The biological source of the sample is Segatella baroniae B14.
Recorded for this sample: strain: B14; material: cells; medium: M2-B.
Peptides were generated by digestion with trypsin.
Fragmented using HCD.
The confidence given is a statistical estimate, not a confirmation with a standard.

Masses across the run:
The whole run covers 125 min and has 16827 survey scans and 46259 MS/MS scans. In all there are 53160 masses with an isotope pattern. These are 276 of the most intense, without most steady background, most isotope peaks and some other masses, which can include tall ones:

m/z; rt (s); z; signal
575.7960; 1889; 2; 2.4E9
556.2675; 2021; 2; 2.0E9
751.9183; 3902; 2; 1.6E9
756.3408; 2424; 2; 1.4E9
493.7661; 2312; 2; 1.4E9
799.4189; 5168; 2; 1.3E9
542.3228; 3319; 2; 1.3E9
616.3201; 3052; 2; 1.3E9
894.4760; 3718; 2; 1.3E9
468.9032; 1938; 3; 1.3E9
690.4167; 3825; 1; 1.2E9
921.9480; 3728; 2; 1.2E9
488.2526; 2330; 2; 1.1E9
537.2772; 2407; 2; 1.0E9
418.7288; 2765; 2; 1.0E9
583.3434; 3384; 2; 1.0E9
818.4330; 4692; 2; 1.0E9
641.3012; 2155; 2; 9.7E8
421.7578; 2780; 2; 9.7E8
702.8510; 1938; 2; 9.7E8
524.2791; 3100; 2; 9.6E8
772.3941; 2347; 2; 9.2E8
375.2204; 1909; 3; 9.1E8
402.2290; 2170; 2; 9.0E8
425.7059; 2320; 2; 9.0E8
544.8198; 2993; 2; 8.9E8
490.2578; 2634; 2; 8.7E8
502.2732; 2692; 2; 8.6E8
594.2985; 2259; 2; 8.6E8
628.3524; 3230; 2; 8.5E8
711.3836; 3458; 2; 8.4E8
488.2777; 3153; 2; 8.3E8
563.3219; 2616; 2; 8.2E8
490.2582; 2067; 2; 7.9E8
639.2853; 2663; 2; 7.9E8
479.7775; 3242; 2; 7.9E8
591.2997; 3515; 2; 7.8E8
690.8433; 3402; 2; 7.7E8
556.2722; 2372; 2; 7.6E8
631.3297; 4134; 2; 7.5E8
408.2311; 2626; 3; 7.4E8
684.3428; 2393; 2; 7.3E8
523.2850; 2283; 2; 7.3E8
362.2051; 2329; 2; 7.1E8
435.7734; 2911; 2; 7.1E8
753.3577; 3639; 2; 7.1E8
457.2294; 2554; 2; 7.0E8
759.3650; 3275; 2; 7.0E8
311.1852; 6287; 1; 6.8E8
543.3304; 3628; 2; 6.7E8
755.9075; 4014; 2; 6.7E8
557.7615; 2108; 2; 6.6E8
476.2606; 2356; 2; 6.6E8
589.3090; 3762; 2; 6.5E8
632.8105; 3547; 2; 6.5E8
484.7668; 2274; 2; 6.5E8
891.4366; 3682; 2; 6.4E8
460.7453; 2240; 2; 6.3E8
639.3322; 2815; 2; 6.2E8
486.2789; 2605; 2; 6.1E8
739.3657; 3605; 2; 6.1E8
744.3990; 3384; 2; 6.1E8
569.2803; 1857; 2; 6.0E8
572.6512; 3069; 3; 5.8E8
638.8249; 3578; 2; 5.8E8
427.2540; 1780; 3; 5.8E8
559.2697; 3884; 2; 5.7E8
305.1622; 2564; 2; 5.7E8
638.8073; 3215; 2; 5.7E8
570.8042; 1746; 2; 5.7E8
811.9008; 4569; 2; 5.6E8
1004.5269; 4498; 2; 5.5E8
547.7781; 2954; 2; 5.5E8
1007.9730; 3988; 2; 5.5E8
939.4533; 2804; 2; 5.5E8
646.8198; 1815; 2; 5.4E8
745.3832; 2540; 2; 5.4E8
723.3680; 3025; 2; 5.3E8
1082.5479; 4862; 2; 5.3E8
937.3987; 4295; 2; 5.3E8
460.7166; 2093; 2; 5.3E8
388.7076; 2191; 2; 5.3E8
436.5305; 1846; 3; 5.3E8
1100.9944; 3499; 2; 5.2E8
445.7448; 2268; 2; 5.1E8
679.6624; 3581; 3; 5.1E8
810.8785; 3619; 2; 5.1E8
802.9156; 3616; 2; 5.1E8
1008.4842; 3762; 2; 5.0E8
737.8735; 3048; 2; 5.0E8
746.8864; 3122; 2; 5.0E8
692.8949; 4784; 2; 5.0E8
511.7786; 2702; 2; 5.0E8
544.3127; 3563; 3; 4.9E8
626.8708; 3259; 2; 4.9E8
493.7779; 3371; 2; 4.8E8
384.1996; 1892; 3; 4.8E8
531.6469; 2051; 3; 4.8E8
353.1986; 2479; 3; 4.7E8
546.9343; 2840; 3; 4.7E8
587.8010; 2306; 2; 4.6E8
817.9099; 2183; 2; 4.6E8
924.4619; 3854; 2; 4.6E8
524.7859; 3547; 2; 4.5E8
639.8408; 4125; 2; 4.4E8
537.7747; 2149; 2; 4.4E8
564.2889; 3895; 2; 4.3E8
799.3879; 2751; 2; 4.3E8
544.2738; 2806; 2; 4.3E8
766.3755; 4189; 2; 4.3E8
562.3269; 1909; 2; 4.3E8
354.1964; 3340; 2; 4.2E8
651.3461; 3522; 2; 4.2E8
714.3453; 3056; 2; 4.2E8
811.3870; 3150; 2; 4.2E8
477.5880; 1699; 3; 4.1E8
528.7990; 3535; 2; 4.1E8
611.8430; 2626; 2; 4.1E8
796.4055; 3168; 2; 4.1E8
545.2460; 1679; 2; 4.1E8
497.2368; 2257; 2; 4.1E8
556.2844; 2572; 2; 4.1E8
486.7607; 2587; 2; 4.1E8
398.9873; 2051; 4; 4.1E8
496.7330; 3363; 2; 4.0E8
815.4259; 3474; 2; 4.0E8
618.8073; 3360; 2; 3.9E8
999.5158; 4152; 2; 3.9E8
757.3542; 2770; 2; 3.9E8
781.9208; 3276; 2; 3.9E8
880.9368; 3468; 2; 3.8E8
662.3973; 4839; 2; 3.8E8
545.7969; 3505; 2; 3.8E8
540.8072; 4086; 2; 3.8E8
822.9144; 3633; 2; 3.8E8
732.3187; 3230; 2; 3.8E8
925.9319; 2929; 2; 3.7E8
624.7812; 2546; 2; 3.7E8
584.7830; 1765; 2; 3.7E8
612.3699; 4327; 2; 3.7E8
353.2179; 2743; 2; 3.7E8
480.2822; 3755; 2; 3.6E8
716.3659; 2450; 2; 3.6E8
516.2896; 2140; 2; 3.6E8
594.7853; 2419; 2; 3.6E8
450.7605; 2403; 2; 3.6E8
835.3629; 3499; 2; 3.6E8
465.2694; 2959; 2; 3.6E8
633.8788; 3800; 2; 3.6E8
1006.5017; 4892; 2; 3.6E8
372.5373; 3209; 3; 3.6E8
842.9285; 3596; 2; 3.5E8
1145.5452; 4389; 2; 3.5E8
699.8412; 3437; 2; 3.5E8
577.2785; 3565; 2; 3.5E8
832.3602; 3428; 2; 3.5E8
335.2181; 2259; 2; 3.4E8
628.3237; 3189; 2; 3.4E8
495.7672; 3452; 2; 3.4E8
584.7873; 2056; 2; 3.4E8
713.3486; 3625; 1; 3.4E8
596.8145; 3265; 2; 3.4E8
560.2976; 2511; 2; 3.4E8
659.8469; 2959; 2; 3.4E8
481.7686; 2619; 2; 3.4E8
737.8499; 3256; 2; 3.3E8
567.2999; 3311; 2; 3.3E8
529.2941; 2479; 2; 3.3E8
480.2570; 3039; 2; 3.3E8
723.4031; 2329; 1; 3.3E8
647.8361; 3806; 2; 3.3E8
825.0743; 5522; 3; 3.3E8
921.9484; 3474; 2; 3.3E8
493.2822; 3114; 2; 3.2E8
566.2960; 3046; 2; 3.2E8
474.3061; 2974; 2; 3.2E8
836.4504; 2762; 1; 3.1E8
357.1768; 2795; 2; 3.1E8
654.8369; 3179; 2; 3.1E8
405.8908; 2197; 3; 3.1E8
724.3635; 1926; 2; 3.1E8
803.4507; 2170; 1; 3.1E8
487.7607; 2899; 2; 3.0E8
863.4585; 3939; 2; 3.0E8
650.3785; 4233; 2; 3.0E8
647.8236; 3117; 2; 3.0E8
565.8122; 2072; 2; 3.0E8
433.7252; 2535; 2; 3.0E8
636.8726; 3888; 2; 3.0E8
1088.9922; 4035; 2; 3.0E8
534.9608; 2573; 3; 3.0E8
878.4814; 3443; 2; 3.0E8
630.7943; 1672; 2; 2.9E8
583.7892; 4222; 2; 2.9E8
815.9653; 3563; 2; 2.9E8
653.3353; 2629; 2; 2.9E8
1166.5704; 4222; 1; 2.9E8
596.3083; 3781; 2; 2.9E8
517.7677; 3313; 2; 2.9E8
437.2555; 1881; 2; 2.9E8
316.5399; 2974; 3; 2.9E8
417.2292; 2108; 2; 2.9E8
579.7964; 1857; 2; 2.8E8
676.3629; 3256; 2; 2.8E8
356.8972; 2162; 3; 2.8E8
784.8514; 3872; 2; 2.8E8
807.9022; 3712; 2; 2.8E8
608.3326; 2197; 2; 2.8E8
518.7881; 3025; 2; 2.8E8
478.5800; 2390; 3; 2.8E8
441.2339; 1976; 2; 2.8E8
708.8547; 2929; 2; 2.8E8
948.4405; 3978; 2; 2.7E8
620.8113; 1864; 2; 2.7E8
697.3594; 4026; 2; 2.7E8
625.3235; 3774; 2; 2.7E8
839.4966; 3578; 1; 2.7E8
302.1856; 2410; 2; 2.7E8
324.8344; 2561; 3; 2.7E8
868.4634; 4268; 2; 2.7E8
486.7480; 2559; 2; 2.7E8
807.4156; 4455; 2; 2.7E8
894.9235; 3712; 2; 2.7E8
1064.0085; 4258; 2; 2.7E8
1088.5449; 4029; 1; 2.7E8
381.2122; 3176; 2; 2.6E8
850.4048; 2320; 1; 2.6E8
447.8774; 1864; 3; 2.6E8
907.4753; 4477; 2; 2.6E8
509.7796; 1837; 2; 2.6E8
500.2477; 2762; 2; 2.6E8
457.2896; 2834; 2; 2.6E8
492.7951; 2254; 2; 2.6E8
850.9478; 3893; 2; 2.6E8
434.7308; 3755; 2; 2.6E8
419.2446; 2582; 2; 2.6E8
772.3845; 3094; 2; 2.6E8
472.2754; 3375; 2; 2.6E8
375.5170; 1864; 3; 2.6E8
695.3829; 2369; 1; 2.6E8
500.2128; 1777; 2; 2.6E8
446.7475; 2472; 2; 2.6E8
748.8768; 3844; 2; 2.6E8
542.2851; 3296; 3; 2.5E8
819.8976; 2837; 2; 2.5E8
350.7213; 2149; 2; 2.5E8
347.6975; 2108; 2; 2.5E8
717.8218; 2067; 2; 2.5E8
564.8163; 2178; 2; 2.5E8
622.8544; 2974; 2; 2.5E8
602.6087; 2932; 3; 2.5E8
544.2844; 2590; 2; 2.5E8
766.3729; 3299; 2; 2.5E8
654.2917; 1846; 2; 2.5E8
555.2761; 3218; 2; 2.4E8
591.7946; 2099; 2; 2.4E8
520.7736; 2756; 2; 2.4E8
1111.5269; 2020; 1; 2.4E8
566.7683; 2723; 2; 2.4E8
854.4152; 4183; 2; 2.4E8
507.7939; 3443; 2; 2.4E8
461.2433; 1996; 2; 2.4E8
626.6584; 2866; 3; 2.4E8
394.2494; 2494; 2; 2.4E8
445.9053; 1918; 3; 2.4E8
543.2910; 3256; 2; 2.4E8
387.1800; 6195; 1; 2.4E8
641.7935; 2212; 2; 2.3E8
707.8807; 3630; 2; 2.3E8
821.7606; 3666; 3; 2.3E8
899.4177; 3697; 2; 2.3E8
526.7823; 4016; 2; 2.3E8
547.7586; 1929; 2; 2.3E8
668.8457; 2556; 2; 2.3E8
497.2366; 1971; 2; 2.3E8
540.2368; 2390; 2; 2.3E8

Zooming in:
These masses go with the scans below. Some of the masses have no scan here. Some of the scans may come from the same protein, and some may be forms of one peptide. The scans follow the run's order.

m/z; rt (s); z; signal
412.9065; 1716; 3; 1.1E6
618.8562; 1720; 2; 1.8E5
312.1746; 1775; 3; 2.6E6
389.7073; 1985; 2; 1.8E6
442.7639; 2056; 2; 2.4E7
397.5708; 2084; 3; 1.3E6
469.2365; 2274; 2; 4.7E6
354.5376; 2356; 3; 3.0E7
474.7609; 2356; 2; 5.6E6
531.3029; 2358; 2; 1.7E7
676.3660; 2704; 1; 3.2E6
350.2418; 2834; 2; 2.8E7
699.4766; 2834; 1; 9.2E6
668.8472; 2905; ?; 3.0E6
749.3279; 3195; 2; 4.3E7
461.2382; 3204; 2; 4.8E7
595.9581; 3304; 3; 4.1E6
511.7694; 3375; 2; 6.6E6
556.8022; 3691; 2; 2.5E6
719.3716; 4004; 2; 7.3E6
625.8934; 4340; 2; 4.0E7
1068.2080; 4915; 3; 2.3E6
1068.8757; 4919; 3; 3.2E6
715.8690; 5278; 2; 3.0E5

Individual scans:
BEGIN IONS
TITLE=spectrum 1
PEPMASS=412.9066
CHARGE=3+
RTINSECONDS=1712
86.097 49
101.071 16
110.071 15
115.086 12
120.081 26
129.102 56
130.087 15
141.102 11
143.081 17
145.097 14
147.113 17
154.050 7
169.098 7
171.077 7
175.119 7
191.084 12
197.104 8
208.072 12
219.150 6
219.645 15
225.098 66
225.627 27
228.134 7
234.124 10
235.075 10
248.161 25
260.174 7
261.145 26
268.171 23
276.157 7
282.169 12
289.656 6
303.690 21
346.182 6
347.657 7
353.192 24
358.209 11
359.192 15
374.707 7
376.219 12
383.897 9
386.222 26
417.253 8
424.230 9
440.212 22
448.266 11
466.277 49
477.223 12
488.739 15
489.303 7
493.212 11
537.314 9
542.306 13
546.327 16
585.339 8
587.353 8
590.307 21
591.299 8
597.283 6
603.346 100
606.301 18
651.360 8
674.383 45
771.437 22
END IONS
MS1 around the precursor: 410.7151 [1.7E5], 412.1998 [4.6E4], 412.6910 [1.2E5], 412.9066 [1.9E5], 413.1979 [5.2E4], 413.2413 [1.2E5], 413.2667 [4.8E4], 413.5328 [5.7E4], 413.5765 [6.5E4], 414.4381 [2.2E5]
Match: SHKIPAGGLQTK
Probability correct: 0.99
From: Putative alkaline phosphatase (PBR_0795, D8E0H0, Segatella baroniae)
Interpreted peaks: y_6 at 603.35, b_2 at 225.10, y_1-H2O at 129.10, b_4 at 466.28, imm L/I at 86.10, y_7 at 674.38, y_8²⁺ at 386.22, y_2 at 248.16, b_3 at 353.19, y_8 at 771.44, y_1 at 147.11, imm Q at 101.07, y_5 at 546.33, y_1-NH3 at 130.09, y_3-NH3 at 359.19, imm H at 110.07, b_5²⁺ at 282.17, y_3 at 376.22, b_4-H2O at 448.27, int(PA-CO) at 141.10, y_3-H2O at 358.21, y_11³⁺ at 383.90, a_2 at 197.10, y_6-H2O at 585.34, y_4 at 489.30, int(GGL) at 228.13, int(PA) at 169.10, b_8²⁺ at 374.71

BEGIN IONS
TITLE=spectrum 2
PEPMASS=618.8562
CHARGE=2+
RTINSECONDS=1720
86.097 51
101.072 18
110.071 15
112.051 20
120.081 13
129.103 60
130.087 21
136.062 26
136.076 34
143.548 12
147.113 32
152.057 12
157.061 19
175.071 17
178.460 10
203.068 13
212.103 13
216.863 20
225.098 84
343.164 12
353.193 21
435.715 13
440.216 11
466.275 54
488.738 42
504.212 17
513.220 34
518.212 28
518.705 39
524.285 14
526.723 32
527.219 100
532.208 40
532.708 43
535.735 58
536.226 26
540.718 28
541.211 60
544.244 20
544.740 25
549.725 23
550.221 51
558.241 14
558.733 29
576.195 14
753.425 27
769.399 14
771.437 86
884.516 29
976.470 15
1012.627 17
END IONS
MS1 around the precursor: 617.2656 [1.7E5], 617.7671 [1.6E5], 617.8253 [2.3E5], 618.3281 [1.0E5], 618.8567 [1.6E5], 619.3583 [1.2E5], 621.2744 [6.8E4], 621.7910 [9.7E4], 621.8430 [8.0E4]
The same neutral mass as scan 1, in a different charge state and at about the same time. Recurring here: scan 1's b_2, b_3, b_4, y_1 and y_8.
Match: SHKIPAGGLQTK
Probability correct: 0.90
From: Putative alkaline phosphatase (PBR_0795, D8E0H0, Segatella baroniae)
Interpreted peaks: y_8 at 771.44, b_2 at 225.10, y_1-H2O at 129.10, b_4 at 466.28, imm L/I at 86.10, y_1 at 147.11, y_9 at 884.52, y_8-H2O at 753.43, y_1-NH3 at 130.09, b_3 at 353.19, imm Q at 101.07, y_10 at 1012.63, imm H at 110.07, int(PAGGLQ) at 524.29

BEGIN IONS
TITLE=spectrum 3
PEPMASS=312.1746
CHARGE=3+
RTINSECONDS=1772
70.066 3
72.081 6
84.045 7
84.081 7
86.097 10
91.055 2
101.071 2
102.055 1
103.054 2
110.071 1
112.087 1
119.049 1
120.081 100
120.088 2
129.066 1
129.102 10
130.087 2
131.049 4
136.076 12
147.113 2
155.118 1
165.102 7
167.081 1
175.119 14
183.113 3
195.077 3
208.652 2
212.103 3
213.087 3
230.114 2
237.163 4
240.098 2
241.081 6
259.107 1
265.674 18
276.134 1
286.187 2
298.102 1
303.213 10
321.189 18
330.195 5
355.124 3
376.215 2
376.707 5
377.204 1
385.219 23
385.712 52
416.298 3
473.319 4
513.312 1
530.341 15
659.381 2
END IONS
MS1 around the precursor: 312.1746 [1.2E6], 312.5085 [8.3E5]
Match: FQEGGLKR
Probability correct: 0.99
From: Putative alkaline phosphatase (PBR_0795, D8E0H0, Segatella baroniae)
Interpreted peaks: imm F at 120.08, y_7-NH3²⁺ at 385.71, y_7-H2O²⁺ at 385.22, y_6-H2O²⁺ at 321.19, y_5²⁺ at 265.67, y_5 at 530.34, y_1 at 175.12, y_2 at 303.21, imm L/I at 86.10, imm E-H2O at 84.05, imm K-NH3 at 84.08, y_6²⁺ at 330.20, y_4²⁺ at 237.16, y_4 at 473.32, y_3 at 416.30, y_6 at 659.38, imm Q at 101.07, y_3²⁺ at 208.65, y_2-NH3 at 286.19, imm R-NH3 at 112.09, imm E at 102.06, y_5-NH3 at 513.31, b_2 at 276.13, b_2-NH3 at 259.11

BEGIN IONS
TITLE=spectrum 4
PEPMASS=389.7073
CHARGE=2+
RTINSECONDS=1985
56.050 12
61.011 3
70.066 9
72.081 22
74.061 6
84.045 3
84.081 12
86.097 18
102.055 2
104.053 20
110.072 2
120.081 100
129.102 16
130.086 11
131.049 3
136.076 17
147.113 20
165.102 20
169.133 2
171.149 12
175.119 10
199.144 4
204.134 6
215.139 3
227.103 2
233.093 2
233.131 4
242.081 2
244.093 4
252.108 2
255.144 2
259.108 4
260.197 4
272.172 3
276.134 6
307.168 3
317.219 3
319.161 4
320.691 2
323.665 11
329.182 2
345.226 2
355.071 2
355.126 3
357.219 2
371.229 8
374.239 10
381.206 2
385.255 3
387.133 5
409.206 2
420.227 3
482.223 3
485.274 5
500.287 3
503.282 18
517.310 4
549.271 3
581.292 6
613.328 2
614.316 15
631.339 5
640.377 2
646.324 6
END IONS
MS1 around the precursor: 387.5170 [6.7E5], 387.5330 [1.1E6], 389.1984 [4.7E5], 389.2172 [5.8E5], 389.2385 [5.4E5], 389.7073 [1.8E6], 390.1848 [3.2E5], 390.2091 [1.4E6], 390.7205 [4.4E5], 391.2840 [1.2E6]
Compared with scan 3, the neutral mass is about 156.10 Da lighter. Shared peaks include that scan's b_2. Moved by the same mass: that scan's y_2 to 147.11 (y_1 here), y_3 to 260.20 (y_2 here), y_4 to 317.22 (y_3 here), y_5 to 374.24 (y_4 here), y_6 to 503.28 (y_5 here).
Match: FQEGGLK
Probability correct: 0.99
From: Putative alkaline phosphatase (PBR_0795, D8E0H0, Segatella baroniae)
Interpreted peaks: imm F at 120.08, y_1 at 147.11, imm L/I at 86.10, y_5 at 503.28, y_1-H2O at 129.10, y_6-NH3 at 614.32, imm K-NH3 at 84.08, y_1-NH3 at 130.09, y_4 at 374.24, b_2 at 276.13, y_5-H2O at 485.27, y_6 at 631.34, b_2-NH3 at 259.11, y_2 at 260.20, int(EGG) at 244.09, imm E-H2O at 84.05, y_6-H2O²⁺ at 307.17, y_3 at 317.22, y_6-H2O at 613.33, imm E at 102.06

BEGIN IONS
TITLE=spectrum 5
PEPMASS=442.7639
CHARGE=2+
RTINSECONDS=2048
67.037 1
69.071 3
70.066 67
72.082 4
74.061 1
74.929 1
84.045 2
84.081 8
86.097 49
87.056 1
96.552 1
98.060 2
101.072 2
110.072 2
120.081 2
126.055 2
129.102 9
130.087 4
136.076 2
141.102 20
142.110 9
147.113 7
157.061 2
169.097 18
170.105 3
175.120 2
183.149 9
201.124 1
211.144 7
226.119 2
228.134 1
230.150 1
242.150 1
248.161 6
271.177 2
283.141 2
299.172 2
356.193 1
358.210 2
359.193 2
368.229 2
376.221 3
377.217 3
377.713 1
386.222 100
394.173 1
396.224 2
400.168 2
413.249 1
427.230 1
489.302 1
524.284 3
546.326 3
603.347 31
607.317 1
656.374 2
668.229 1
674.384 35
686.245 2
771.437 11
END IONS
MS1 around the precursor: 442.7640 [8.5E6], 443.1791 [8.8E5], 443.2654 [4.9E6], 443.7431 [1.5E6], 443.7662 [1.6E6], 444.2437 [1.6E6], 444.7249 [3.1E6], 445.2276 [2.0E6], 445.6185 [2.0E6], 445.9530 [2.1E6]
Compared with scan 1, this peptide measures about 352.18 Da lighter. The peaks in common include scan 1's y_2, y_3, y_4, y_5, y_6, y_7, y_8 and y_8²⁺.
Match: IPAGGLQTK
Probability correct: 0.99
From: Putative alkaline phosphatase (PBR_0795, D8E0H0, Segatella baroniae)
Interpreted peaks: y_8²⁺ at 386.22, imm P at 70.07, imm L/I at 86.10, y_7 at 674.38, y_6 at 603.35, int(PA-CO) at 141.10, int(PA) at 169.10, y_8 at 771.44, a_2 at 183.15, y_1-H2O at 129.10, imm K-NH3 at 84.08, y_1 at 147.11, b_2 at 211.14, y_2 at 248.16, y_1-NH3 at 130.09, int(PAGGLQ) at 524.28, y_5 at 546.33, y_3 at 376.22, y_8-H2O²⁺ at 377.22, y_3-NH3 at 359.19, b_5 at 396.22, int(PAG) at 226.12, imm Q-NH3 at 84.05, int(GLQ) at 299.17, y_3-H2O at 358.21, imm Q at 101.07, int(PAGG) at 283.14, a_5 at 368.23, y_7-H2O at 656.37, imm T at 74.06, y_2-H2O at 230.15, int(GGLQ) at 356.19, int(GGL) at 228.13, y_4 at 489.30, int(LQ) at 242.15

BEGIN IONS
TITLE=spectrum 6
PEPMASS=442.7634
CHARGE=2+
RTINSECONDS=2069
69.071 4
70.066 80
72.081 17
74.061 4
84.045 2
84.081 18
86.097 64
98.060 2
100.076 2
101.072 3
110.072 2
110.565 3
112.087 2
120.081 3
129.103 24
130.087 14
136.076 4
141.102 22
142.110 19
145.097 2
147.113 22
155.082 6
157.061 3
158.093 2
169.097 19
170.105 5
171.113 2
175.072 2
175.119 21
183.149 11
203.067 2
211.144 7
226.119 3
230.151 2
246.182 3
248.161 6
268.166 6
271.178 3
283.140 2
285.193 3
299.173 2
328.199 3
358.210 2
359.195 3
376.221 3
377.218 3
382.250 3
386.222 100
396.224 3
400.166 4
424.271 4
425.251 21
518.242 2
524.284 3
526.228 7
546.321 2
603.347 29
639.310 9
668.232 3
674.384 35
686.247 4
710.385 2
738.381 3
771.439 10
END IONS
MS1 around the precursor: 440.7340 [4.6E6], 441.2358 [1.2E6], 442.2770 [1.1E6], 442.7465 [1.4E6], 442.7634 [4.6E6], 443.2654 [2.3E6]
The same precursor as scan 5 and at about the same time. Shared peaks include scan 5's y_1, y_2, y_3, y_5, y_6, y_7, y_8 and y_8²⁺.
Match: IPAGGLQTK
Probability correct: 0.99
From: Putative alkaline phosphatase (PBR_0795, D8E0H0, Segatella baroniae)
Interpreted peaks: y_8²⁺ at 386.22, imm P at 70.07, imm L/I at 86.10, y_7 at 674.38, y_6 at 603.35, y_1-H2O at 129.10, y_1 at 147.11, int(PA-CO) at 141.10, int(PA) at 169.10, imm K-NH3 at 84.08, y_1-NH3 at 130.09, a_2 at 183.15, y_8 at 771.44, b_2 at 211.14, y_2 at 248.16, imm T at 74.06, y_3 at 376.22, y_8-H2O²⁺ at 377.22, b_5 at 396.22, int(PAGGLQ) at 524.28, imm Q at 101.07, int(PAG) at 226.12, y_3-NH3 at 359.20, y_5 at 546.32, imm Q-NH3 at 84.05, int(PAGG) at 283.14, y_3-H2O at 358.21, int(GLQ) at 299.17, int(GL) at 171.11, y_2-H2O at 230.15

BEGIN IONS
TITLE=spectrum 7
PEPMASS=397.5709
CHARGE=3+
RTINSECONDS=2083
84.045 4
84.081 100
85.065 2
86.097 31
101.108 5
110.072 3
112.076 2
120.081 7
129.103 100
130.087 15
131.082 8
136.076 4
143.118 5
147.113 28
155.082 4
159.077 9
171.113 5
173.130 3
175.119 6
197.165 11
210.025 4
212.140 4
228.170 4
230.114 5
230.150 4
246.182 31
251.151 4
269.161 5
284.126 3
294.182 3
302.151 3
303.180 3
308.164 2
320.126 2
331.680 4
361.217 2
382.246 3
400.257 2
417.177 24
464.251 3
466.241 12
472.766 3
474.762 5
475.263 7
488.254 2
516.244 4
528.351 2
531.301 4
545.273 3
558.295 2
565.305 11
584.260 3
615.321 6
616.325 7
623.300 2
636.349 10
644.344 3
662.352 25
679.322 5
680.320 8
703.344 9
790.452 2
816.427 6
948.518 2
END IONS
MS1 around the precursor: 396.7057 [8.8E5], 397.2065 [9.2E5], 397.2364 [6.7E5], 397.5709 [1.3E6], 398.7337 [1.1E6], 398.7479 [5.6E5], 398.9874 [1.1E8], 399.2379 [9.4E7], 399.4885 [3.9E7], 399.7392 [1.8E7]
Match: KIGTKPGFDVK at M+1
Probability correct: 0.99
From: Putative alkaline phosphatase (PBR_0795, D8E0H0, Segatella baroniae)
Interpreted peaks: y_1-H2O at 129.10, imm K-NH3 at 84.08, y_2 at 246.18, imm L/I at 86.10, y_1 at 147.11, y_6 at 662.35, int(PGFD) at 417.18, y_1-NH3 at 130.09, y_5 at 565.31, y_9²⁺ 13C at 475.26, imm F at 120.08, y_9²⁺ at 474.76, a_1 at 101.11, int(PGFDV) at 516.24, y_2-H2O at 228.17, y_6²⁺ at 331.68, y_10²⁺ at 531.30, int(PGF) at 302.15, b_9-NH3²⁺ at 464.25, b_9²⁺ at 472.77, y_6-H2O at 644.34, b_4-H2O at 382.25, y_9 at 948.52, b_4 at 400.26, int(GFD) at 320.13, y_7 at 790.45, b_5 at 528.35

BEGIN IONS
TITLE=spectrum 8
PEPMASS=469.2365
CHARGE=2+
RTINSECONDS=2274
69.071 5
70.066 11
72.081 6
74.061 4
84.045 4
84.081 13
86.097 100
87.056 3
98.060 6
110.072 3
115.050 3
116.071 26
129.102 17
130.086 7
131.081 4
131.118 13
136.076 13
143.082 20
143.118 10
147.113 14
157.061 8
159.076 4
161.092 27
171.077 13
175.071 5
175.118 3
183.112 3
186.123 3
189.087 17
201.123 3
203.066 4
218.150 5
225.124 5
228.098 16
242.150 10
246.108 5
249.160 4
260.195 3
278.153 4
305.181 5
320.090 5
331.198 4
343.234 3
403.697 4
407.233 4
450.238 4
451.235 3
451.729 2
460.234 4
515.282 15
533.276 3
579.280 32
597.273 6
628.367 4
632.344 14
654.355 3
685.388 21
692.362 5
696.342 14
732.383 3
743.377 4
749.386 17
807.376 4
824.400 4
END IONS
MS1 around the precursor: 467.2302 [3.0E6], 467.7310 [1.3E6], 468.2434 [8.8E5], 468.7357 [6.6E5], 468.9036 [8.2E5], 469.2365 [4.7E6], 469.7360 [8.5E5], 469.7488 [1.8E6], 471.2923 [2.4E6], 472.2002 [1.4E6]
Match: STGIGDM[Oxidation]LK
Probability correct: 0.99
From: Putative alkaline phosphatase (PBR_0795, D8E0H0, Segatella baroniae)
Interpreted peaks: imm L/I at 86.10, y_5 at 579.28, a_2 at 161.09, y_7-CH4SO at 685.39, y_1-H2O at 129.10, y_7 at 749.39, b_2 at 189.09, b_3-H2O at 228.10, y_5-CH4SO at 515.28, y_1 at 147.11, b_2-H2O at 171.08, imm K-NH3 at 84.08, y_1-NH3 at 130.09, b_3 at 246.11, y_6 at 692.36, int(GDM[Oxidation]) at 320.09, y_3 at 407.23, precursor-H2O²⁺ at 460.23, int(TG-CO) at 131.08, imm T at 74.06, y_6-CH4SO at 628.37, int(TG) at 159.08, y_2 at 260.20, y_3-CH4SO at 343.23
Further peaks fit a co-eluting peptide: IQVM[Oxidation]TAMK [z=2] - b_2 at 242.15, y_2 at 278.15, y_4 at 450.24, y_5 at 597.27, y_6 at 696.34, y_7 at 824.40

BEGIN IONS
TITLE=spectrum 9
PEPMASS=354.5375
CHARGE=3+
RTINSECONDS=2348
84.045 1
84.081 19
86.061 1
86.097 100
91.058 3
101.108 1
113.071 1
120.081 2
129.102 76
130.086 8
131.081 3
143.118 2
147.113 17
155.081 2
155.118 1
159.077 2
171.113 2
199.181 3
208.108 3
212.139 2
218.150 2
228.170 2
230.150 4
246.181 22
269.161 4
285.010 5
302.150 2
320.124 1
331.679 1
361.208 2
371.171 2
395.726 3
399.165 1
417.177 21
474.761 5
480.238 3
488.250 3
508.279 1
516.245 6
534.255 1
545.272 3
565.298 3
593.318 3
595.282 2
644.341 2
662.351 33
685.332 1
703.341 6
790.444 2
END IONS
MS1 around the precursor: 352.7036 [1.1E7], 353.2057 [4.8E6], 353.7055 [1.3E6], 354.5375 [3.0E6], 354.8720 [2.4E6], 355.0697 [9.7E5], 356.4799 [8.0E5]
Match: IGTKPGFDVK
Probability correct: 0.99
From: Putative alkaline phosphatase (PBR_0795, D8E0H0, Segatella baroniae)
Interpreted peaks: imm L/I at 86.10, y_1-H2O at 129.10, y_6 at 662.35, y_2 at 246.18, int(PGFD) at 417.18, imm K-NH3 at 84.08, y_1 at 147.11, y_1-NH3 at 130.09, int(PGFDV) at 516.25, y_9²⁺ at 474.76, int(TK) at 230.15, y_7²⁺ at 395.73, y_5 at 565.30, int(GT-CO) at 131.08, y_2-H2O at 228.17, imm F at 120.08, y_6-H2O at 644.34, int(PG) at 155.08, int(PGF) at 302.15, int(GT) at 159.08, y_7 at 790.44, b_2 at 171.11, y_3 at 361.21, int(TK-H2O) at 212.14, a_2 at 143.12, y_4 at 508.28, imm K at 101.11, y_6²⁺ at 331.68, int(GFD) at 320.12

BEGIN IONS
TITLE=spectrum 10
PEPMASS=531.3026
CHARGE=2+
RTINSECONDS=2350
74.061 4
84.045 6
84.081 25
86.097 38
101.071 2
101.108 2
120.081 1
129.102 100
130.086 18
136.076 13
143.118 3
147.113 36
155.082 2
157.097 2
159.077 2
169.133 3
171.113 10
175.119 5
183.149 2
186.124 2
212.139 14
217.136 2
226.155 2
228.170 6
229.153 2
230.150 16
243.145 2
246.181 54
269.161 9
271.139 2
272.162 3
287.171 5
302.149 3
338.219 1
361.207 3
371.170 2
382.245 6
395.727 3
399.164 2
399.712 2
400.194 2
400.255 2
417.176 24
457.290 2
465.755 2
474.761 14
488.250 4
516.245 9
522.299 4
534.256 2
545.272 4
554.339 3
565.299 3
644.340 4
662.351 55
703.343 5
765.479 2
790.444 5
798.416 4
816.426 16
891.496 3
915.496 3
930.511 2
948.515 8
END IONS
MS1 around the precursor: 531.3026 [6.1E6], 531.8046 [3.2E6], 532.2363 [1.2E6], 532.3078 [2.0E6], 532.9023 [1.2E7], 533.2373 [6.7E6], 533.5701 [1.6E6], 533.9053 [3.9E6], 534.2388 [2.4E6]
The same neutral mass as scan 9, at another charge and at about the same time. Recurring here: that scan's y_1, y_2, y_3, y_5, y_6, y_7, y_7²⁺ and y_9²⁺.
Match: IGTKPGFDVK
Probability correct: 0.99
From: Putative alkaline phosphatase (PBR_0795, D8E0H0, Segatella baroniae)
Interpreted peaks: y_1-H2O at 129.10, y_6 at 662.35, y_2 at 246.18, imm L/I at 86.10, y_1 at 147.11, imm K-NH3 at 84.08, int(PGFD) at 417.18, y_1-NH3 at 130.09, b_8 at 816.43, int(TK) at 230.15, int(TK-H2O) at 212.14, y_9²⁺ at 474.76, b_2 at 171.11, int(PGFDV) at 516.25, int(GTK-H2O) at 269.16, y_9 at 948.52, b_4-H2O at 382.25, y_2-H2O at 228.17, y_7 at 790.44, int(GTK) at 287.17, y_6-H2O at 644.34, imm T at 74.06, b_8-H2O at 798.42, precursor-H2O²⁺ at 522.30, y_7²⁺ at 395.73, b_3 at 272.16, int(PGF) at 302.15, y_5 at 565.30, y_8 at 891.50, b_9 at 915.50, y_3 at 361.21, a_2 at 143.12, int(PG) at 155.08, int(KP) at 226.16, b_8-H2O²⁺ at 399.71, int(GT) at 159.08, imm K at 101.11, y_9-H2O²⁺ at 465.76, b_4 at 400.26, y_2-NH3 at 229.15, y_9-H2O at 930.51, imm F at 120.08

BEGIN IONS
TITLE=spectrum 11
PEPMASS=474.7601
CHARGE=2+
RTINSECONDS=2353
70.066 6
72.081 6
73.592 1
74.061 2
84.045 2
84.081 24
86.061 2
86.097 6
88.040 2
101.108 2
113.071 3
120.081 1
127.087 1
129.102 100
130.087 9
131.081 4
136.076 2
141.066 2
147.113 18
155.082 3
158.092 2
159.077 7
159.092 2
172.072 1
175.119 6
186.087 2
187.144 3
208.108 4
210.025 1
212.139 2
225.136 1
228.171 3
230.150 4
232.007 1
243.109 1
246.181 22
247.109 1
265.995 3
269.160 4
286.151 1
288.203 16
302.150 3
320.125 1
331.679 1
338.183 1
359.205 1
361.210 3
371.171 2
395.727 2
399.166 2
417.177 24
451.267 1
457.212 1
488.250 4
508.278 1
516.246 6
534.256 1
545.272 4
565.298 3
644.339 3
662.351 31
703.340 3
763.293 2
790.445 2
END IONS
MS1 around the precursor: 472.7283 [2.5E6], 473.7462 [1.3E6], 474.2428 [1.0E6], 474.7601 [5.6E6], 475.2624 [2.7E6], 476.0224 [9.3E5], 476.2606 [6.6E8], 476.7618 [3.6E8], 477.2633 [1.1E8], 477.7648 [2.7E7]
Against scan 10, the neutral mass is about 113.08 Da lighter. The two peak together, so the shorter may have broken off the longer in the ion source. The peaks in common include scan 10's y_1, y_2, y_3, y_5, y_6, y_7 and y_7²⁺. Moved by the same mass: that scan's b_3 to 159.08 (b_2 here), b_8 to 703.34 (b_7 here).
Match: GTKPGFDVK
Probability correct: 0.99
From: Putative alkaline phosphatase (PBR_0795, D8E0H0, Segatella baroniae)
Interpreted peaks: y_1-H2O at 129.10, y_6 at 662.35, imm K-NH3 at 84.08, int(PGFD) at 417.18, y_2 at 246.18, y_1 at 147.11, y_1-NH3 at 130.09, b_2 at 159.08, imm P at 70.07, int(PGFDV) at 516.25, imm V at 72.08, b_3-H2O at 269.16, a_2 at 131.08, b_7 at 703.34, y_5 at 565.30, int(PGF) at 302.15, y_6-H2O at 644.34, y_2-H2O at 228.17, y_3 at 361.21, y_7²⁺ at 395.73, b_2-H2O at 141.07, imm T at 74.06, imm D at 88.04, y_7 at 790.45, imm K at 101.11, int(GFD) at 320.13, b_6-NH3²⁺ at 286.15, y_4 at 508.28, imm F at 120.08, y_6²⁺ at 331.68

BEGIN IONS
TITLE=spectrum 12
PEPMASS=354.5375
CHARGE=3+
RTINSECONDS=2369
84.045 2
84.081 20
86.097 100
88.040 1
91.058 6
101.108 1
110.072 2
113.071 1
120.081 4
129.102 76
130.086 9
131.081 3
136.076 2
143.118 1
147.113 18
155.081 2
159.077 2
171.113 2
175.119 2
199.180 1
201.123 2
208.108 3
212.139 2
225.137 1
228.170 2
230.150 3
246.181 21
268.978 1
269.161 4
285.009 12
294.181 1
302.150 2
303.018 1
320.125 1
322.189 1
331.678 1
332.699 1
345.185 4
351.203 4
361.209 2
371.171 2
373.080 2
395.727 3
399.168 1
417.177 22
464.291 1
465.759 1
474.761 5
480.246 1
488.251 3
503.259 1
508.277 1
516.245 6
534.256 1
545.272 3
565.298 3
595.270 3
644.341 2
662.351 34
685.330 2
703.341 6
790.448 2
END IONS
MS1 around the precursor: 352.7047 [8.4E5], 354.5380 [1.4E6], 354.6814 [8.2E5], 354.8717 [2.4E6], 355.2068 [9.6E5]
Same precursor as scan 9 and at about the same time. Recurring here: that scan's y_3, y_4, y_5, y_6, y_6²⁺, y_7, y_7²⁺ and y_9²⁺.
Match: IGTKPGFDVK
Probability correct: 0.99
From: Putative alkaline phosphatase (PBR_0795, D8E0H0, Segatella baroniae)
Interpreted peaks: imm L/I at 86.10, y_1-H2O at 129.10, y_6 at 662.35, int(PGFD) at 417.18, y_2 at 246.18, imm K-NH3 at 84.08, y_1 at 147.11, y_1-NH3 at 130.09, int(PGFDV) at 516.25, y_9²⁺ at 474.76, b_7²⁺ at 351.20, imm F at 120.08, int(TK) at 230.15, y_7²⁺ at 395.73, y_5 at 565.30, int(GT-CO) at 131.08, int(PGF) at 302.15, y_7 at 790.45, y_6-H2O at 644.34, y_2-H2O at 228.17, int(GT) at 159.08, int(PG) at 155.08, b_2 at 171.11, y_3 at 361.21, int(TK-H2O) at 212.14, a_2 at 143.12, y_6²⁺ at 331.68, imm K at 101.11, int(GFD) at 320.13, imm D at 88.04, y_4 at 508.28, y_9-H2O²⁺ at 465.76

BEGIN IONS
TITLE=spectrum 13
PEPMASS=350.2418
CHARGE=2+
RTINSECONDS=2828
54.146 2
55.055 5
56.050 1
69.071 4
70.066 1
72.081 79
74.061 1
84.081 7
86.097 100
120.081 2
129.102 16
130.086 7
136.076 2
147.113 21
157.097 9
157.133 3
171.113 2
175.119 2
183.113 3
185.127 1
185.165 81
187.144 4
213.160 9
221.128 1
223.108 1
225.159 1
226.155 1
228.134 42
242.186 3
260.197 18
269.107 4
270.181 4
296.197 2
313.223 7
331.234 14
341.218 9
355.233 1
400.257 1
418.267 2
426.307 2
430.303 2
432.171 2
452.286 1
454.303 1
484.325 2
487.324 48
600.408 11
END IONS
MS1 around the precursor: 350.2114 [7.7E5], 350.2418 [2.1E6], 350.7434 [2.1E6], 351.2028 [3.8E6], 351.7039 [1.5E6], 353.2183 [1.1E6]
Match: VIGVALK
Probability correct: 0.99
From: Putative alkaline phosphatase (PBR_0795, D8E0H0, Segatella baroniae)
Interpreted peaks: imm L/I at 86.10, a_2 at 185.17, imm V at 72.08, y_5 at 487.32, int(GVA) at 228.13, y_1 at 147.11, y_2 at 260.20, y_1-H2O at 129.10, y_3 at 331.23, y_6 at 600.41, int(IGVA) at 341.22, b_2 at 213.16, int(GV) at 157.10, y_3-H2O at 313.22, y_1-NH3 at 130.09, imm K-NH3 at 84.08, b_3 at 270.18, a_3 at 242.19, int(AL-CO) at 157.13, y_4 at 430.30, int(IG) at 171.11, int(AL) at 185.13

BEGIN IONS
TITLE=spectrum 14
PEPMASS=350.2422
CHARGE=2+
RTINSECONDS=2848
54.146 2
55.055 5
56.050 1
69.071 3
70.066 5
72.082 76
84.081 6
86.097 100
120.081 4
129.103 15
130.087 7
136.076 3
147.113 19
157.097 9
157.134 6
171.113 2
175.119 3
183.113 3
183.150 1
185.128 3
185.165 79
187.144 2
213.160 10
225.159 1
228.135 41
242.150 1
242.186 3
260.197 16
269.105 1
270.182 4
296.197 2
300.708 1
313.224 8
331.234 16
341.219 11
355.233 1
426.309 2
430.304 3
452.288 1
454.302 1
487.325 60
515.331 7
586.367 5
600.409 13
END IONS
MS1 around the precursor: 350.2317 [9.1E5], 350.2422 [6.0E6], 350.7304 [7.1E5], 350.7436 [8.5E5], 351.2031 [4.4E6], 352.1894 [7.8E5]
Same precursor as scan 13 and at about the same time. Recurring here: scan 13's b_2, b_3, y_1, y_2, y_3, y_4, y_5 and y_6.
Match: VIGVALK
Probability correct: 0.99
From: Putative alkaline phosphatase (PBR_0795, D8E0H0, Segatella baroniae)
Interpreted peaks: imm L/I at 86.10, a_2 at 185.17, imm V at 72.08, y_5 at 487.33, int(GVA) at 228.14, y_1 at 147.11, y_2 at 260.20, y_3 at 331.23, y_1-H2O at 129.10, y_6 at 600.41, int(IGVA) at 341.22, b_2 at 213.16, int(GV) at 157.10, y_3-H2O at 313.22, y_1-NH3 at 130.09, int(AL-CO) at 157.13, imm K-NH3 at 84.08, b_3 at 270.18, a_3 at 242.19, int(AL) at 185.13, y_4 at 430.30, int(IG) at 171.11, y_6²⁺ at 300.71

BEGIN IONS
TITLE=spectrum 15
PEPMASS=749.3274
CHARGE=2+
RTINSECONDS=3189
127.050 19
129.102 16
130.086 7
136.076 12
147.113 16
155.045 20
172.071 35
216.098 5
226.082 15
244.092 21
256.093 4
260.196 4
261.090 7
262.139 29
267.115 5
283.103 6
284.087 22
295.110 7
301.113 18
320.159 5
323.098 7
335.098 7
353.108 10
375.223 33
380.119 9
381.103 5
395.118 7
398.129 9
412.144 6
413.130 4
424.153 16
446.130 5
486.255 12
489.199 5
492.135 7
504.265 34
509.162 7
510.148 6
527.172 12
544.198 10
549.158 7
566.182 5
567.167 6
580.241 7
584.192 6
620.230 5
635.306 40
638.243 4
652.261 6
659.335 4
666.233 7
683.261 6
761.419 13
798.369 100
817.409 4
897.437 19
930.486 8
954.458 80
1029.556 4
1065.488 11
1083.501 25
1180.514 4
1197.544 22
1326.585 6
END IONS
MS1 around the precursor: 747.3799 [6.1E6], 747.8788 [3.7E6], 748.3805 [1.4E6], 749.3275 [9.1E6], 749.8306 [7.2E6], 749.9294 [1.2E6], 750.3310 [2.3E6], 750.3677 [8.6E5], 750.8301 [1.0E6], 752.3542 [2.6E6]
Match: GNENEGVYMELDK
Probability correct: 0.99
From: Putative alkaline phosphatase (PBR_0795, D8E0H0, Segatella baroniae)
Interpreted peaks: y_6 at 798.37, y_8 at 954.46, y_5 at 635.31, b_2 at 172.07, y_4 at 504.27, y_3 at 375.22, y_2 at 262.14, y_9 at 1083.50, y_10 at 1197.54, b_3-NH3 at 284.09, int(NE) at 244.09, b_2-NH3 at 155.05, y_7 at 897.44, b_3 at 301.11, y_1 at 147.11, int(YME) at 424.15, y_1-H2O at 129.10, int(NE-H2O) at 226.08, y_4-H2O at 486.26, imm Y at 136.08, b_5-NH3 at 527.17, y_9-H2O at 1065.49, b_5 at 544.20, b_4-NH3 at 398.13, int(YM) at 295.11, y_1-NH3 at 130.09, int(ME) at 261.09, b_6-NH3 at 584.19, b_7-NH3 at 683.26, b_3-H2O at 283.10, y_11 at 1326.59, int(GVY) at 320.16, int(MELD) at 489.20, int(YM-CO) at 267.12, int(NE-CO) at 216.10, y_10-NH3 at 1180.51

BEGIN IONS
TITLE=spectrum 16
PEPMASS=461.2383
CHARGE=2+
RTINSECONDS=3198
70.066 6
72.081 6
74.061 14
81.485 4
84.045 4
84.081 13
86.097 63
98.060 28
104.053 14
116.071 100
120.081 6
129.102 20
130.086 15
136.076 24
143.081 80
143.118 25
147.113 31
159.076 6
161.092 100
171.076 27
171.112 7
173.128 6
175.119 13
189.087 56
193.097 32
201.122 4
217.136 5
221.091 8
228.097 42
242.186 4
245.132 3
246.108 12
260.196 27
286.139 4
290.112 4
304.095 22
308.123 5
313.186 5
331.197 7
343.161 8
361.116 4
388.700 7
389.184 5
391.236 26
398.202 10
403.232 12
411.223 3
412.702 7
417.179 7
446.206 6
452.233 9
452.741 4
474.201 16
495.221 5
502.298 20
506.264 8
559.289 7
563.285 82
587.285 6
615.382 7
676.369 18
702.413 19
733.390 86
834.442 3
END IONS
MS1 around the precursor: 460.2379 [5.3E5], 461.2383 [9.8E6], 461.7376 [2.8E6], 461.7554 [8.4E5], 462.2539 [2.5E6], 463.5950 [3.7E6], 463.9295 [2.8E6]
Compared with scan 8, this peptide measures about 16.00 Da lighter. The peaks in common include scan 8's b_2, b_3, y_1 and y_2. Moved by the same mass: that scan's y_3 to 391.24, y_5 to 563.29, y_6 to 676.37, y_7 to 733.39.
Match: STGIGDMLK
Probability correct: 0.99
From: Putative alkaline phosphatase (PBR_0795, D8E0H0, Segatella baroniae)
Interpreted peaks: a_2 at 161.09, y_7 at 733.39, y_5 at 563.29, imm L/I at 86.10, b_2 at 189.09, b_3-H2O at 228.10, y_1 at 147.11, y_2 at 260.20, b_2-H2O at 171.08, y_3 at 391.24, int(GI-CO) at 143.12, int(GDM) at 304.10, y_1-H2O at 129.10, y_6 at 676.37, y_1-NH3 at 130.09, imm M at 104.05, imm T at 74.06, imm K-NH3 at 84.08, b_3 at 246.11, b_5-H2O at 398.20, precursor-H2O²⁺ at 452.23, int(GIGD) at 343.16, y_4 at 506.26, int(IGDM) at 417.18, int(GI) at 171.11, int(TG) at 159.08, int(ML-CO) at 217.14, int(IGD) at 286.14, y_2-H2O at 242.19, int(ML) at 245.13, y_8 at 834.44
Further peaks fit a co-eluting peptide: GYSLVIDR [z=2] - y_1 at 175.12, b_2 at 221.09, b_3 at 308.12, y_3 at 403.23, y_4 at 502.30, y_5 at 615.38, y_6 at 702.41

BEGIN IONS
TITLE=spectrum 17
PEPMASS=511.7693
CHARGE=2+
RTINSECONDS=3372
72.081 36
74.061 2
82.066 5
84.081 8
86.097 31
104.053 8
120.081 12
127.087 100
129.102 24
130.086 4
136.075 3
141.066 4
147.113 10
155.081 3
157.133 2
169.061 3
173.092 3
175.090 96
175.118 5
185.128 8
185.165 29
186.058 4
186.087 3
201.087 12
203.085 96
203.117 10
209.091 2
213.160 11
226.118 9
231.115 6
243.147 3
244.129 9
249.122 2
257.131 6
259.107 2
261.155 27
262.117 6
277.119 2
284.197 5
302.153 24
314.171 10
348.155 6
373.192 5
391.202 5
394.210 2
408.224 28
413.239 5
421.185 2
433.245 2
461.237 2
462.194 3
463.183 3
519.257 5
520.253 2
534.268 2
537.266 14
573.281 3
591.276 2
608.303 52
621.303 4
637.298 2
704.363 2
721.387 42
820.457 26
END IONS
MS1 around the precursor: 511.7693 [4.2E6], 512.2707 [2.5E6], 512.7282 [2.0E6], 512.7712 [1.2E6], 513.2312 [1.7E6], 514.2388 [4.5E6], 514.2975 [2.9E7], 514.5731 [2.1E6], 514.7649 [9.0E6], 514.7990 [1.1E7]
Match: AMVIAEFNK
Probability correct: 0.99
From: Putative alkaline phosphatase (PBR_0795, D8E0H0, Segatella baroniae)
Interpreted peaks: b_2 at 203.09, a_2 at 175.09, y_5 at 608.30, y_6 at 721.39, imm V at 72.08, imm L/I at 86.10, int(VI-CO) at 185.17, y_3 at 408.22, y_2 at 261.16, y_7 at 820.46, b_3 at 302.15, y_1-H2O at 129.10, y_4 at 537.27, imm F at 120.08, int(AE) at 201.09, int(VI) at 213.16, y_1 at 147.11, int(IAE) at 314.17, y_2-NH3 at 244.13, imm K-NH3 at 84.08, int(IA) at 185.13, imm M at 104.05, int(MV) at 231.12, int(AEF) at 348.16, int(FN) at 262.12, int(VIAE) at 413.24, y_4-H2O at 519.26, int(VIA) at 284.20, y_1-NH3 at 130.09, y_2-H2O at 243.15, int(AEFN) at 462.19, int(AE-CO) at 173.09, int(IAEF) at 461.24, int(EF-CO) at 249.12, y_5-NH3 at 591.28, y_6-NH3 at 704.36, int(IA-CO) at 157.13, int(EF) at 277.12, int(EF-H2O) at 259.11

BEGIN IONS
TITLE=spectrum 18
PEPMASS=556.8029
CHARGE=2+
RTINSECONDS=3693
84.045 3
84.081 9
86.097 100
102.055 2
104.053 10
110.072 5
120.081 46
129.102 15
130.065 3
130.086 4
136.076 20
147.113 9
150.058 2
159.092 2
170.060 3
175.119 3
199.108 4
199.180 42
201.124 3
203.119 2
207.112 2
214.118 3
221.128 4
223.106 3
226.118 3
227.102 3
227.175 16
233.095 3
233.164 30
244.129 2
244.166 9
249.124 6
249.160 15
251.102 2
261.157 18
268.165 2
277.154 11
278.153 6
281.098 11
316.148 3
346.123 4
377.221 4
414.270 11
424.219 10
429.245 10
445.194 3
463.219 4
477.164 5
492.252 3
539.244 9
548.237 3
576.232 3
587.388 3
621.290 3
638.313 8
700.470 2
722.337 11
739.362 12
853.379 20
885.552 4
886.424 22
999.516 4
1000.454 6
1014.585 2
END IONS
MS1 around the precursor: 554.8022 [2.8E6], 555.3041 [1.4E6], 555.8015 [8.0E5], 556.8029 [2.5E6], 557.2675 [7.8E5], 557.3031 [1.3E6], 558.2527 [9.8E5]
Match: ILFTVDYNK
Probability correct: 0.99
From: Putative alkaline phosphatase (PBR_0795, D8E0H0, Segatella baroniae)
Interpreted peaks: imm L/I at 86.10, imm F at 120.08, a_2 at 199.18, y_7 at 886.42, imm Y at 136.08, y_2 at 261.16, b_2 at 227.18, y_1-H2O at 129.10, y_6 at 739.36, y_6-NH3 at 722.34, y_3 at 424.22, imm K-NH3 at 84.08, y_1 at 147.11, y_4 at 539.24, y_5 at 638.31, int(FT) at 249.12, y_8 at 999.52, y_1-NH3 at 130.09, int(FT-CO) at 221.13, int(FTVD) at 463.22, int(TVD) at 316.15, int(TV) at 201.12, y_5-NH3 at 621.29, y_2-NH3 at 244.13

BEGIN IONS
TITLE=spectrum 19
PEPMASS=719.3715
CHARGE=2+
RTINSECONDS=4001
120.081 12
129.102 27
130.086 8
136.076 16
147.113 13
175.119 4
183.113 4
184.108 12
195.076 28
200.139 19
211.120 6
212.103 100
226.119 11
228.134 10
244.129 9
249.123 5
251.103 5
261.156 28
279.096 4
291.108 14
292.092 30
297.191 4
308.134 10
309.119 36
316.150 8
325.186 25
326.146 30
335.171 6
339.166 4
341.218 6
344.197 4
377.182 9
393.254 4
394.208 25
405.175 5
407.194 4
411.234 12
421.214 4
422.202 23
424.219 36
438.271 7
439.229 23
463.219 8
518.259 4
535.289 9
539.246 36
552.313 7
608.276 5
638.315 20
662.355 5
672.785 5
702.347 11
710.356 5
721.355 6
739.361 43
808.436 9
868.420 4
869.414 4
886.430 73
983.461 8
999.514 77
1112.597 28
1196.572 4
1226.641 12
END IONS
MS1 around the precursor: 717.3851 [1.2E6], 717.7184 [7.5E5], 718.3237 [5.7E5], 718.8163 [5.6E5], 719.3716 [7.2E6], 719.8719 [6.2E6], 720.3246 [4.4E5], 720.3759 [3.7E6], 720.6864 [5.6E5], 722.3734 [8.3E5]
Compared with scan 18, this peptide measures about 325.14 Da heavier. The peaks in common include that scan's y_1, y_2, y_3, y_4, y_5, y_6, y_7 and y_8. Shifted by that mass: that scan's b_2 to 552.31 (b_5 here).
Match: NPNILFTVDYNK
Probability correct: 0.99
From: Putative alkaline phosphatase (PBR_0795, D8E0H0, Segatella baroniae)
Interpreted peaks: b_2 at 212.10, y_8 at 999.51, y_7 at 886.43, y_6 at 739.36, y_4 at 539.25, y_3 at 424.22, b_3-NH3 at 309.12, b_3 at 326.15, b_2-NH3 at 195.08, y_2 at 261.16, y_9 at 1112.60, y_1-H2O at 129.10, int(PNI) at 325.19, b_4-NH3 at 422.20, b_4 at 439.23, y_5 at 638.32, int(NI-CO) at 200.14, imm Y at 136.08, y_1 at 147.11, a_2 at 184.11, a_4 at 411.23, imm F at 120.08, y_10 at 1226.64, b_3-H2O at 308.13, int(NI) at 228.13, b_5-NH3 at 535.29, y_2-NH3 at 244.13, int(FTVD) at 463.22, y_1-NH3 at 130.09, int(TVD) at 316.15, b_5 at 552.31, int(PNIL) at 438.27, y_6-H2O at 721.36, int(NIL) at 341.22, int(FT) at 249.12, int(DY-CO) at 251.10, y_11²⁺ at 662.36, int(DY) at 279.10, y_3-NH3 at 407.19, y_7-H2O at 868.42

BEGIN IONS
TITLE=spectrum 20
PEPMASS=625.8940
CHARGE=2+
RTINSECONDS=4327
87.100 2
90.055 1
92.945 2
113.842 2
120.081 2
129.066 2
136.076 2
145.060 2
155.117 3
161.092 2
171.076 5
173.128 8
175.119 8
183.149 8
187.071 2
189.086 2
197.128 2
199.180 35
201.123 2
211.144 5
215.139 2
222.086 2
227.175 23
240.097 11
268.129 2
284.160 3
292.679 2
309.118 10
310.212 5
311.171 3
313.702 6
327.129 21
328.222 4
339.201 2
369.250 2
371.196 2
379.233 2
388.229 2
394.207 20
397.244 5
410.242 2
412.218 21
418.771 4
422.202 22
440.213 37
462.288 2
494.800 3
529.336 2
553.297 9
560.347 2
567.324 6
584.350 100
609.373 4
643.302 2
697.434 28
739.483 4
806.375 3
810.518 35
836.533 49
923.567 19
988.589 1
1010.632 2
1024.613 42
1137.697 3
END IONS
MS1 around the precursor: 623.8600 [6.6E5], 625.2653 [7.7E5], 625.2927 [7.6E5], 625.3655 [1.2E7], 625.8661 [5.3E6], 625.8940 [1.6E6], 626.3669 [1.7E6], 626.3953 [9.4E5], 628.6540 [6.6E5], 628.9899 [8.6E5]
Match: ILTSPIPQLIR
Probability correct: 0.99
From: Putative alkaline phosphatase (PBR_0795, D8E0H0, Segatella baroniae)
Interpreted peaks: y_7 at 836.53, y_9 at 1024.61, a_2 at 199.18, b_2 at 227.18, y_8 at 923.57, y_1 at 175.12, y_5²⁺ at 313.70, b_4-H2O at 397.24, b_3-H2O at 310.21, y_7²⁺ at 418.77, y_6 at 739.48, b_3 at 328.22, y_5-NH3 at 609.37, y_10 at 1137.70, y_8²⁺ at 462.29, int(IPQ) at 339.20, y_10-H2O²⁺ at 560.35

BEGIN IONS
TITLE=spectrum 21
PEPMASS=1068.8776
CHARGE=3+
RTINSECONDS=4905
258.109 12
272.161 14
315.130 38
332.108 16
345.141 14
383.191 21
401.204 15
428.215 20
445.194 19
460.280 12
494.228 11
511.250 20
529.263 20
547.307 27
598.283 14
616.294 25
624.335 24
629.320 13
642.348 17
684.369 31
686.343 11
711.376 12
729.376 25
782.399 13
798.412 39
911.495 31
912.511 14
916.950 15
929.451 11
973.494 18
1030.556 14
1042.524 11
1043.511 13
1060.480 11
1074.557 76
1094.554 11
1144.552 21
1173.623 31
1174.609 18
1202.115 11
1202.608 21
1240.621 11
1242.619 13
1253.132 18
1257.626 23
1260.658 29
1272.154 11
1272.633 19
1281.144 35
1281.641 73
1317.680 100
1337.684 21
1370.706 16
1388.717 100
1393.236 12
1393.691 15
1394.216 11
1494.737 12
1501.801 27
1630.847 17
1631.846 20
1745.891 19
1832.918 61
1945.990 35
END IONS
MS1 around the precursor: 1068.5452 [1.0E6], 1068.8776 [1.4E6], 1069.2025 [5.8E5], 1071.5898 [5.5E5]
Match: TIGEQLGTSEQIISDEIAGSVYLNHSAIEK at M+2
Probability correct: 0.99
From: Putative alkaline phosphatase (PBR_0795, D8E0H0, Segatella baroniae)
Interpreted peaks: y_12 at 1317.68, y_13 at 1388.72, y_9 at 1074.56, y_24²⁺ 13C at 1281.64, y_17 at 1832.92, y_7 at 798.41, int(GEQ) at 315.13, y_24²⁺ at 1281.14, y_18 at 1945.99, y_6 at 684.37, y_8 at 911.50, y_10 at 1173.62, y_11 at 1260.66, y_14 at 1501.80, y_5 at 547.31, b_6-H2O at 624.34, b_12 at 1257.63, b_11 at 1144.55, y_22²⁺ 13C at 1202.61, y_25²⁺ at 1337.68, b_4-H2O at 383.19, b_5-H2O at 511.25, int(IGEQ) at 428.22, y_15 13C at 1631.85, b_5 at 529.26, y_16 at 1745.89, y_24-NH3²⁺ at 1272.63, int(ISDE) at 445.19, y_18²⁺ at 973.49, y_15 at 1630.85, b_6 at 642.35, b_13 at 1370.71, int(SDE) at 332.11, y_17²⁺ at 916.95, b_4 at 401.20, b_3 at 272.16, int(SEQ) at 345.14, b_8-H2O at 782.40, int(EQ) at 258.11, y_28²⁺ at 1494.74, y_4 at 460.28, y_22²⁺ at 1202.12, b_12-NH3 at 1240.62, y_13-NH3²⁺ at 686.34

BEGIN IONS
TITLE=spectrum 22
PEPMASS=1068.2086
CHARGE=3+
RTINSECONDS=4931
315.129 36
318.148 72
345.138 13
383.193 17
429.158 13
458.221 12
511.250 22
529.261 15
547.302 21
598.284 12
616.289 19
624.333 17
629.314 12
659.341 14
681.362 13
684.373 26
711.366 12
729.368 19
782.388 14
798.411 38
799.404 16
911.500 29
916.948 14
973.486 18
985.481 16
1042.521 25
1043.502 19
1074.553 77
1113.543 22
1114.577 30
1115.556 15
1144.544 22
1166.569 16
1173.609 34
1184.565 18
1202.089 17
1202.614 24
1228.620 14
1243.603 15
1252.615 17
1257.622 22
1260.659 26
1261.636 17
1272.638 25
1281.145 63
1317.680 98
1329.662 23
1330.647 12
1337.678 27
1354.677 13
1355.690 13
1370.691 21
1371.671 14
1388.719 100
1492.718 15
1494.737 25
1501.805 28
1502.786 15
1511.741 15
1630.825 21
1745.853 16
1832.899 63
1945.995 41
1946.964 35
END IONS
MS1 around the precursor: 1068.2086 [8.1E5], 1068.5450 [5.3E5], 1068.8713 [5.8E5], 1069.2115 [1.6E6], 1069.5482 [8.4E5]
Match: TIGEQLGTSEQIISDEIAGSVYLNHSAIEK
Probability correct: 0.99
From: Putative alkaline phosphatase (PBR_0795, D8E0H0, Segatella baroniae)
Interpreted peaks: y_13 at 1388.72, y_12 at 1317.68, y_9 at 1074.55, y_17 at 1832.90, y_24²⁺ at 1281.15, y_18 at 1946.00, y_7 at 798.41, int(GEQ) at 315.13, y_10 at 1173.61, y_8 at 911.50, y_14 at 1501.81, y_25²⁺ at 1337.68, y_6 at 684.37, y_11 at 1260.66, y_28²⁺ at 1494.74, y_24-NH3²⁺ at 1272.64, b_12 at 1257.62, b_11 at 1144.54, b_5-H2O at 511.25, b_13 at 1370.69, y_5 at 547.30, y_15 at 1630.83, y_18²⁺ at 973.49, y_23²⁺ at 1252.62, b_4-H2O at 383.19, b_6-H2O at 624.33, y_22²⁺ at 1202.09, y_16 at 1745.85, b_5 at 529.26, y_23-H2O²⁺ at 1243.60, y_13-NH3 at 1371.67, y_17²⁺ at 916.95, y_12²⁺ at 659.34, int(SEQ) at 345.14, b_7-H2O at 681.36, int(SEQI) at 458.22

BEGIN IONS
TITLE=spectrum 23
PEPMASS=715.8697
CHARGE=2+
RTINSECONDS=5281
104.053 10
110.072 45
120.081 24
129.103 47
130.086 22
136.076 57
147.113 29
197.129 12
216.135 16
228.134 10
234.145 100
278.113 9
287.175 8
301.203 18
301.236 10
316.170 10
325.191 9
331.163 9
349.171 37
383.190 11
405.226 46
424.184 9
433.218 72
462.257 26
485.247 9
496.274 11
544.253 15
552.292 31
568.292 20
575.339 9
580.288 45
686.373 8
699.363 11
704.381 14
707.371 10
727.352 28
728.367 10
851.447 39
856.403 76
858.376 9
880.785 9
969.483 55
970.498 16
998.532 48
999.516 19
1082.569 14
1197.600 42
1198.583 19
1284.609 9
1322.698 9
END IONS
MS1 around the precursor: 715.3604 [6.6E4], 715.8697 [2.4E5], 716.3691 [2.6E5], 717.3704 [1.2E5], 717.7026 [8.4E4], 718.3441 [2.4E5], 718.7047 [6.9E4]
Match: [Gln->pyro-Glu]-QLAHFFEILDSK
Probability correct: 0.99
From: Putative alkaline phosphatase (PBR_0795, D8E0H0, Segatella baroniae)
Interpreted peaks: y_2 at 234.15, b_7 at 856.40, b_4 at 433.22, b_8 at 969.48, y_8 at 998.53, y_1-H2O at 129.10, a_4 at 405.23, b_5 at 580.29, imm H at 110.07, b_10 at 1197.60, y_7 at 851.45, y_3 at 349.17, a_5 at 552.29, y_1 at 147.11, b_6 at 727.35, y_4 at 462.26, imm F at 120.08, y_1-NH3 at 130.09, y_9²⁺ at 568.29, y_2-H2O at 216.14, y_6 at 704.38, b_9 at 1082.57, a_2 at 197.13, a_6 at 699.36, b_11 at 1284.61, y_3-H2O at 331.16, int(FFE) at 424.18, b_8²⁺ at 485.25, y_5 at 575.34, y_6-H2O at 686.37

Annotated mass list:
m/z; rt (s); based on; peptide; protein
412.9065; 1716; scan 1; SHKIPAGGLQTK; Putative alkaline phosphatase (D8E0H0)
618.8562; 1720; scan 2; SHKIPAGGLQTK; Putative alkaline phosphatase (D8E0H0)
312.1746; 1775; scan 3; FQEGGLKR; Putative alkaline phosphatase (D8E0H0)
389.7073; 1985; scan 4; FQEGGLK; Putative alkaline phosphatase (D8E0H0)
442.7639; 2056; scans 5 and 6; IPAGGLQTK; Putative alkaline phosphatase (D8E0H0)
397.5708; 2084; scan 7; KIGTKPGFDVK at M+1; Putative alkaline phosphatase (D8E0H0)
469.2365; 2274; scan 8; STGIGDM[Oxidation]LK; Putative alkaline phosphatase (D8E0H0)
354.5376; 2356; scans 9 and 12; IGTKPGFDVK; Putative alkaline phosphatase (D8E0H0)
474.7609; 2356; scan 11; GTKPGFDVK; Putative alkaline phosphatase (D8E0H0)
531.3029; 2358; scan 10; IGTKPGFDVK; Putative alkaline phosphatase (D8E0H0)
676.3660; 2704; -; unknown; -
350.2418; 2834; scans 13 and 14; VIGVALK; Putative alkaline phosphatase (D8E0H0)
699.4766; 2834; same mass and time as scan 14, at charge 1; VIGVALK; Putative alkaline phosphatase (D8E0H0)
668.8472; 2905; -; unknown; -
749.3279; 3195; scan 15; GNENEGVYMELDK; Putative alkaline phosphatase (D8E0H0)
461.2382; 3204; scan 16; STGIGDMLK; Putative alkaline phosphatase (D8E0H0)
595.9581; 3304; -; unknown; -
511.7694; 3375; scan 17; AMVIAEFNK; Putative alkaline phosphatase (D8E0H0)
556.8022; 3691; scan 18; ILFTVDYNK; Putative alkaline phosphatase (D8E0H0)
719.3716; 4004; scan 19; NPNILFTVDYNK; Putative alkaline phosphatase (D8E0H0)
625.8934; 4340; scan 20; ILTSPIPQLIR; Putative alkaline phosphatase (D8E0H0)
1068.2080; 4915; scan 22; TIGEQLGTSEQIISDEIAGSVYLNHSAIEK; Putative alkaline phosphatase (D8E0H0)
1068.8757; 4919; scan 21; TIGEQLGTSEQIISDEIAGSVYLNHSAIEK at M+2; Putative alkaline phosphatase (D8E0H0)
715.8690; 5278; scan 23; [Gln->pyro-Glu]-QLAHFFEILDSK; Putative alkaline phosphatase (D8E0H0)

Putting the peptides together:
- Scans 1, 2, 3, 4, 5, 6, 7, 8, 9, 10, 11, 12, 13, 14, 15, 16, 17, 18, 19, 20, 21, 22 and 23: 16 peptides of Putative alkaline phosphatase (PBR_0795, D8E0H0, Segatella baroniae). These scans cover residues 50-57, 134-142, 151-157, 202-212, 261-285, 310-321, 330-359 and 369-400 of its 495 residues.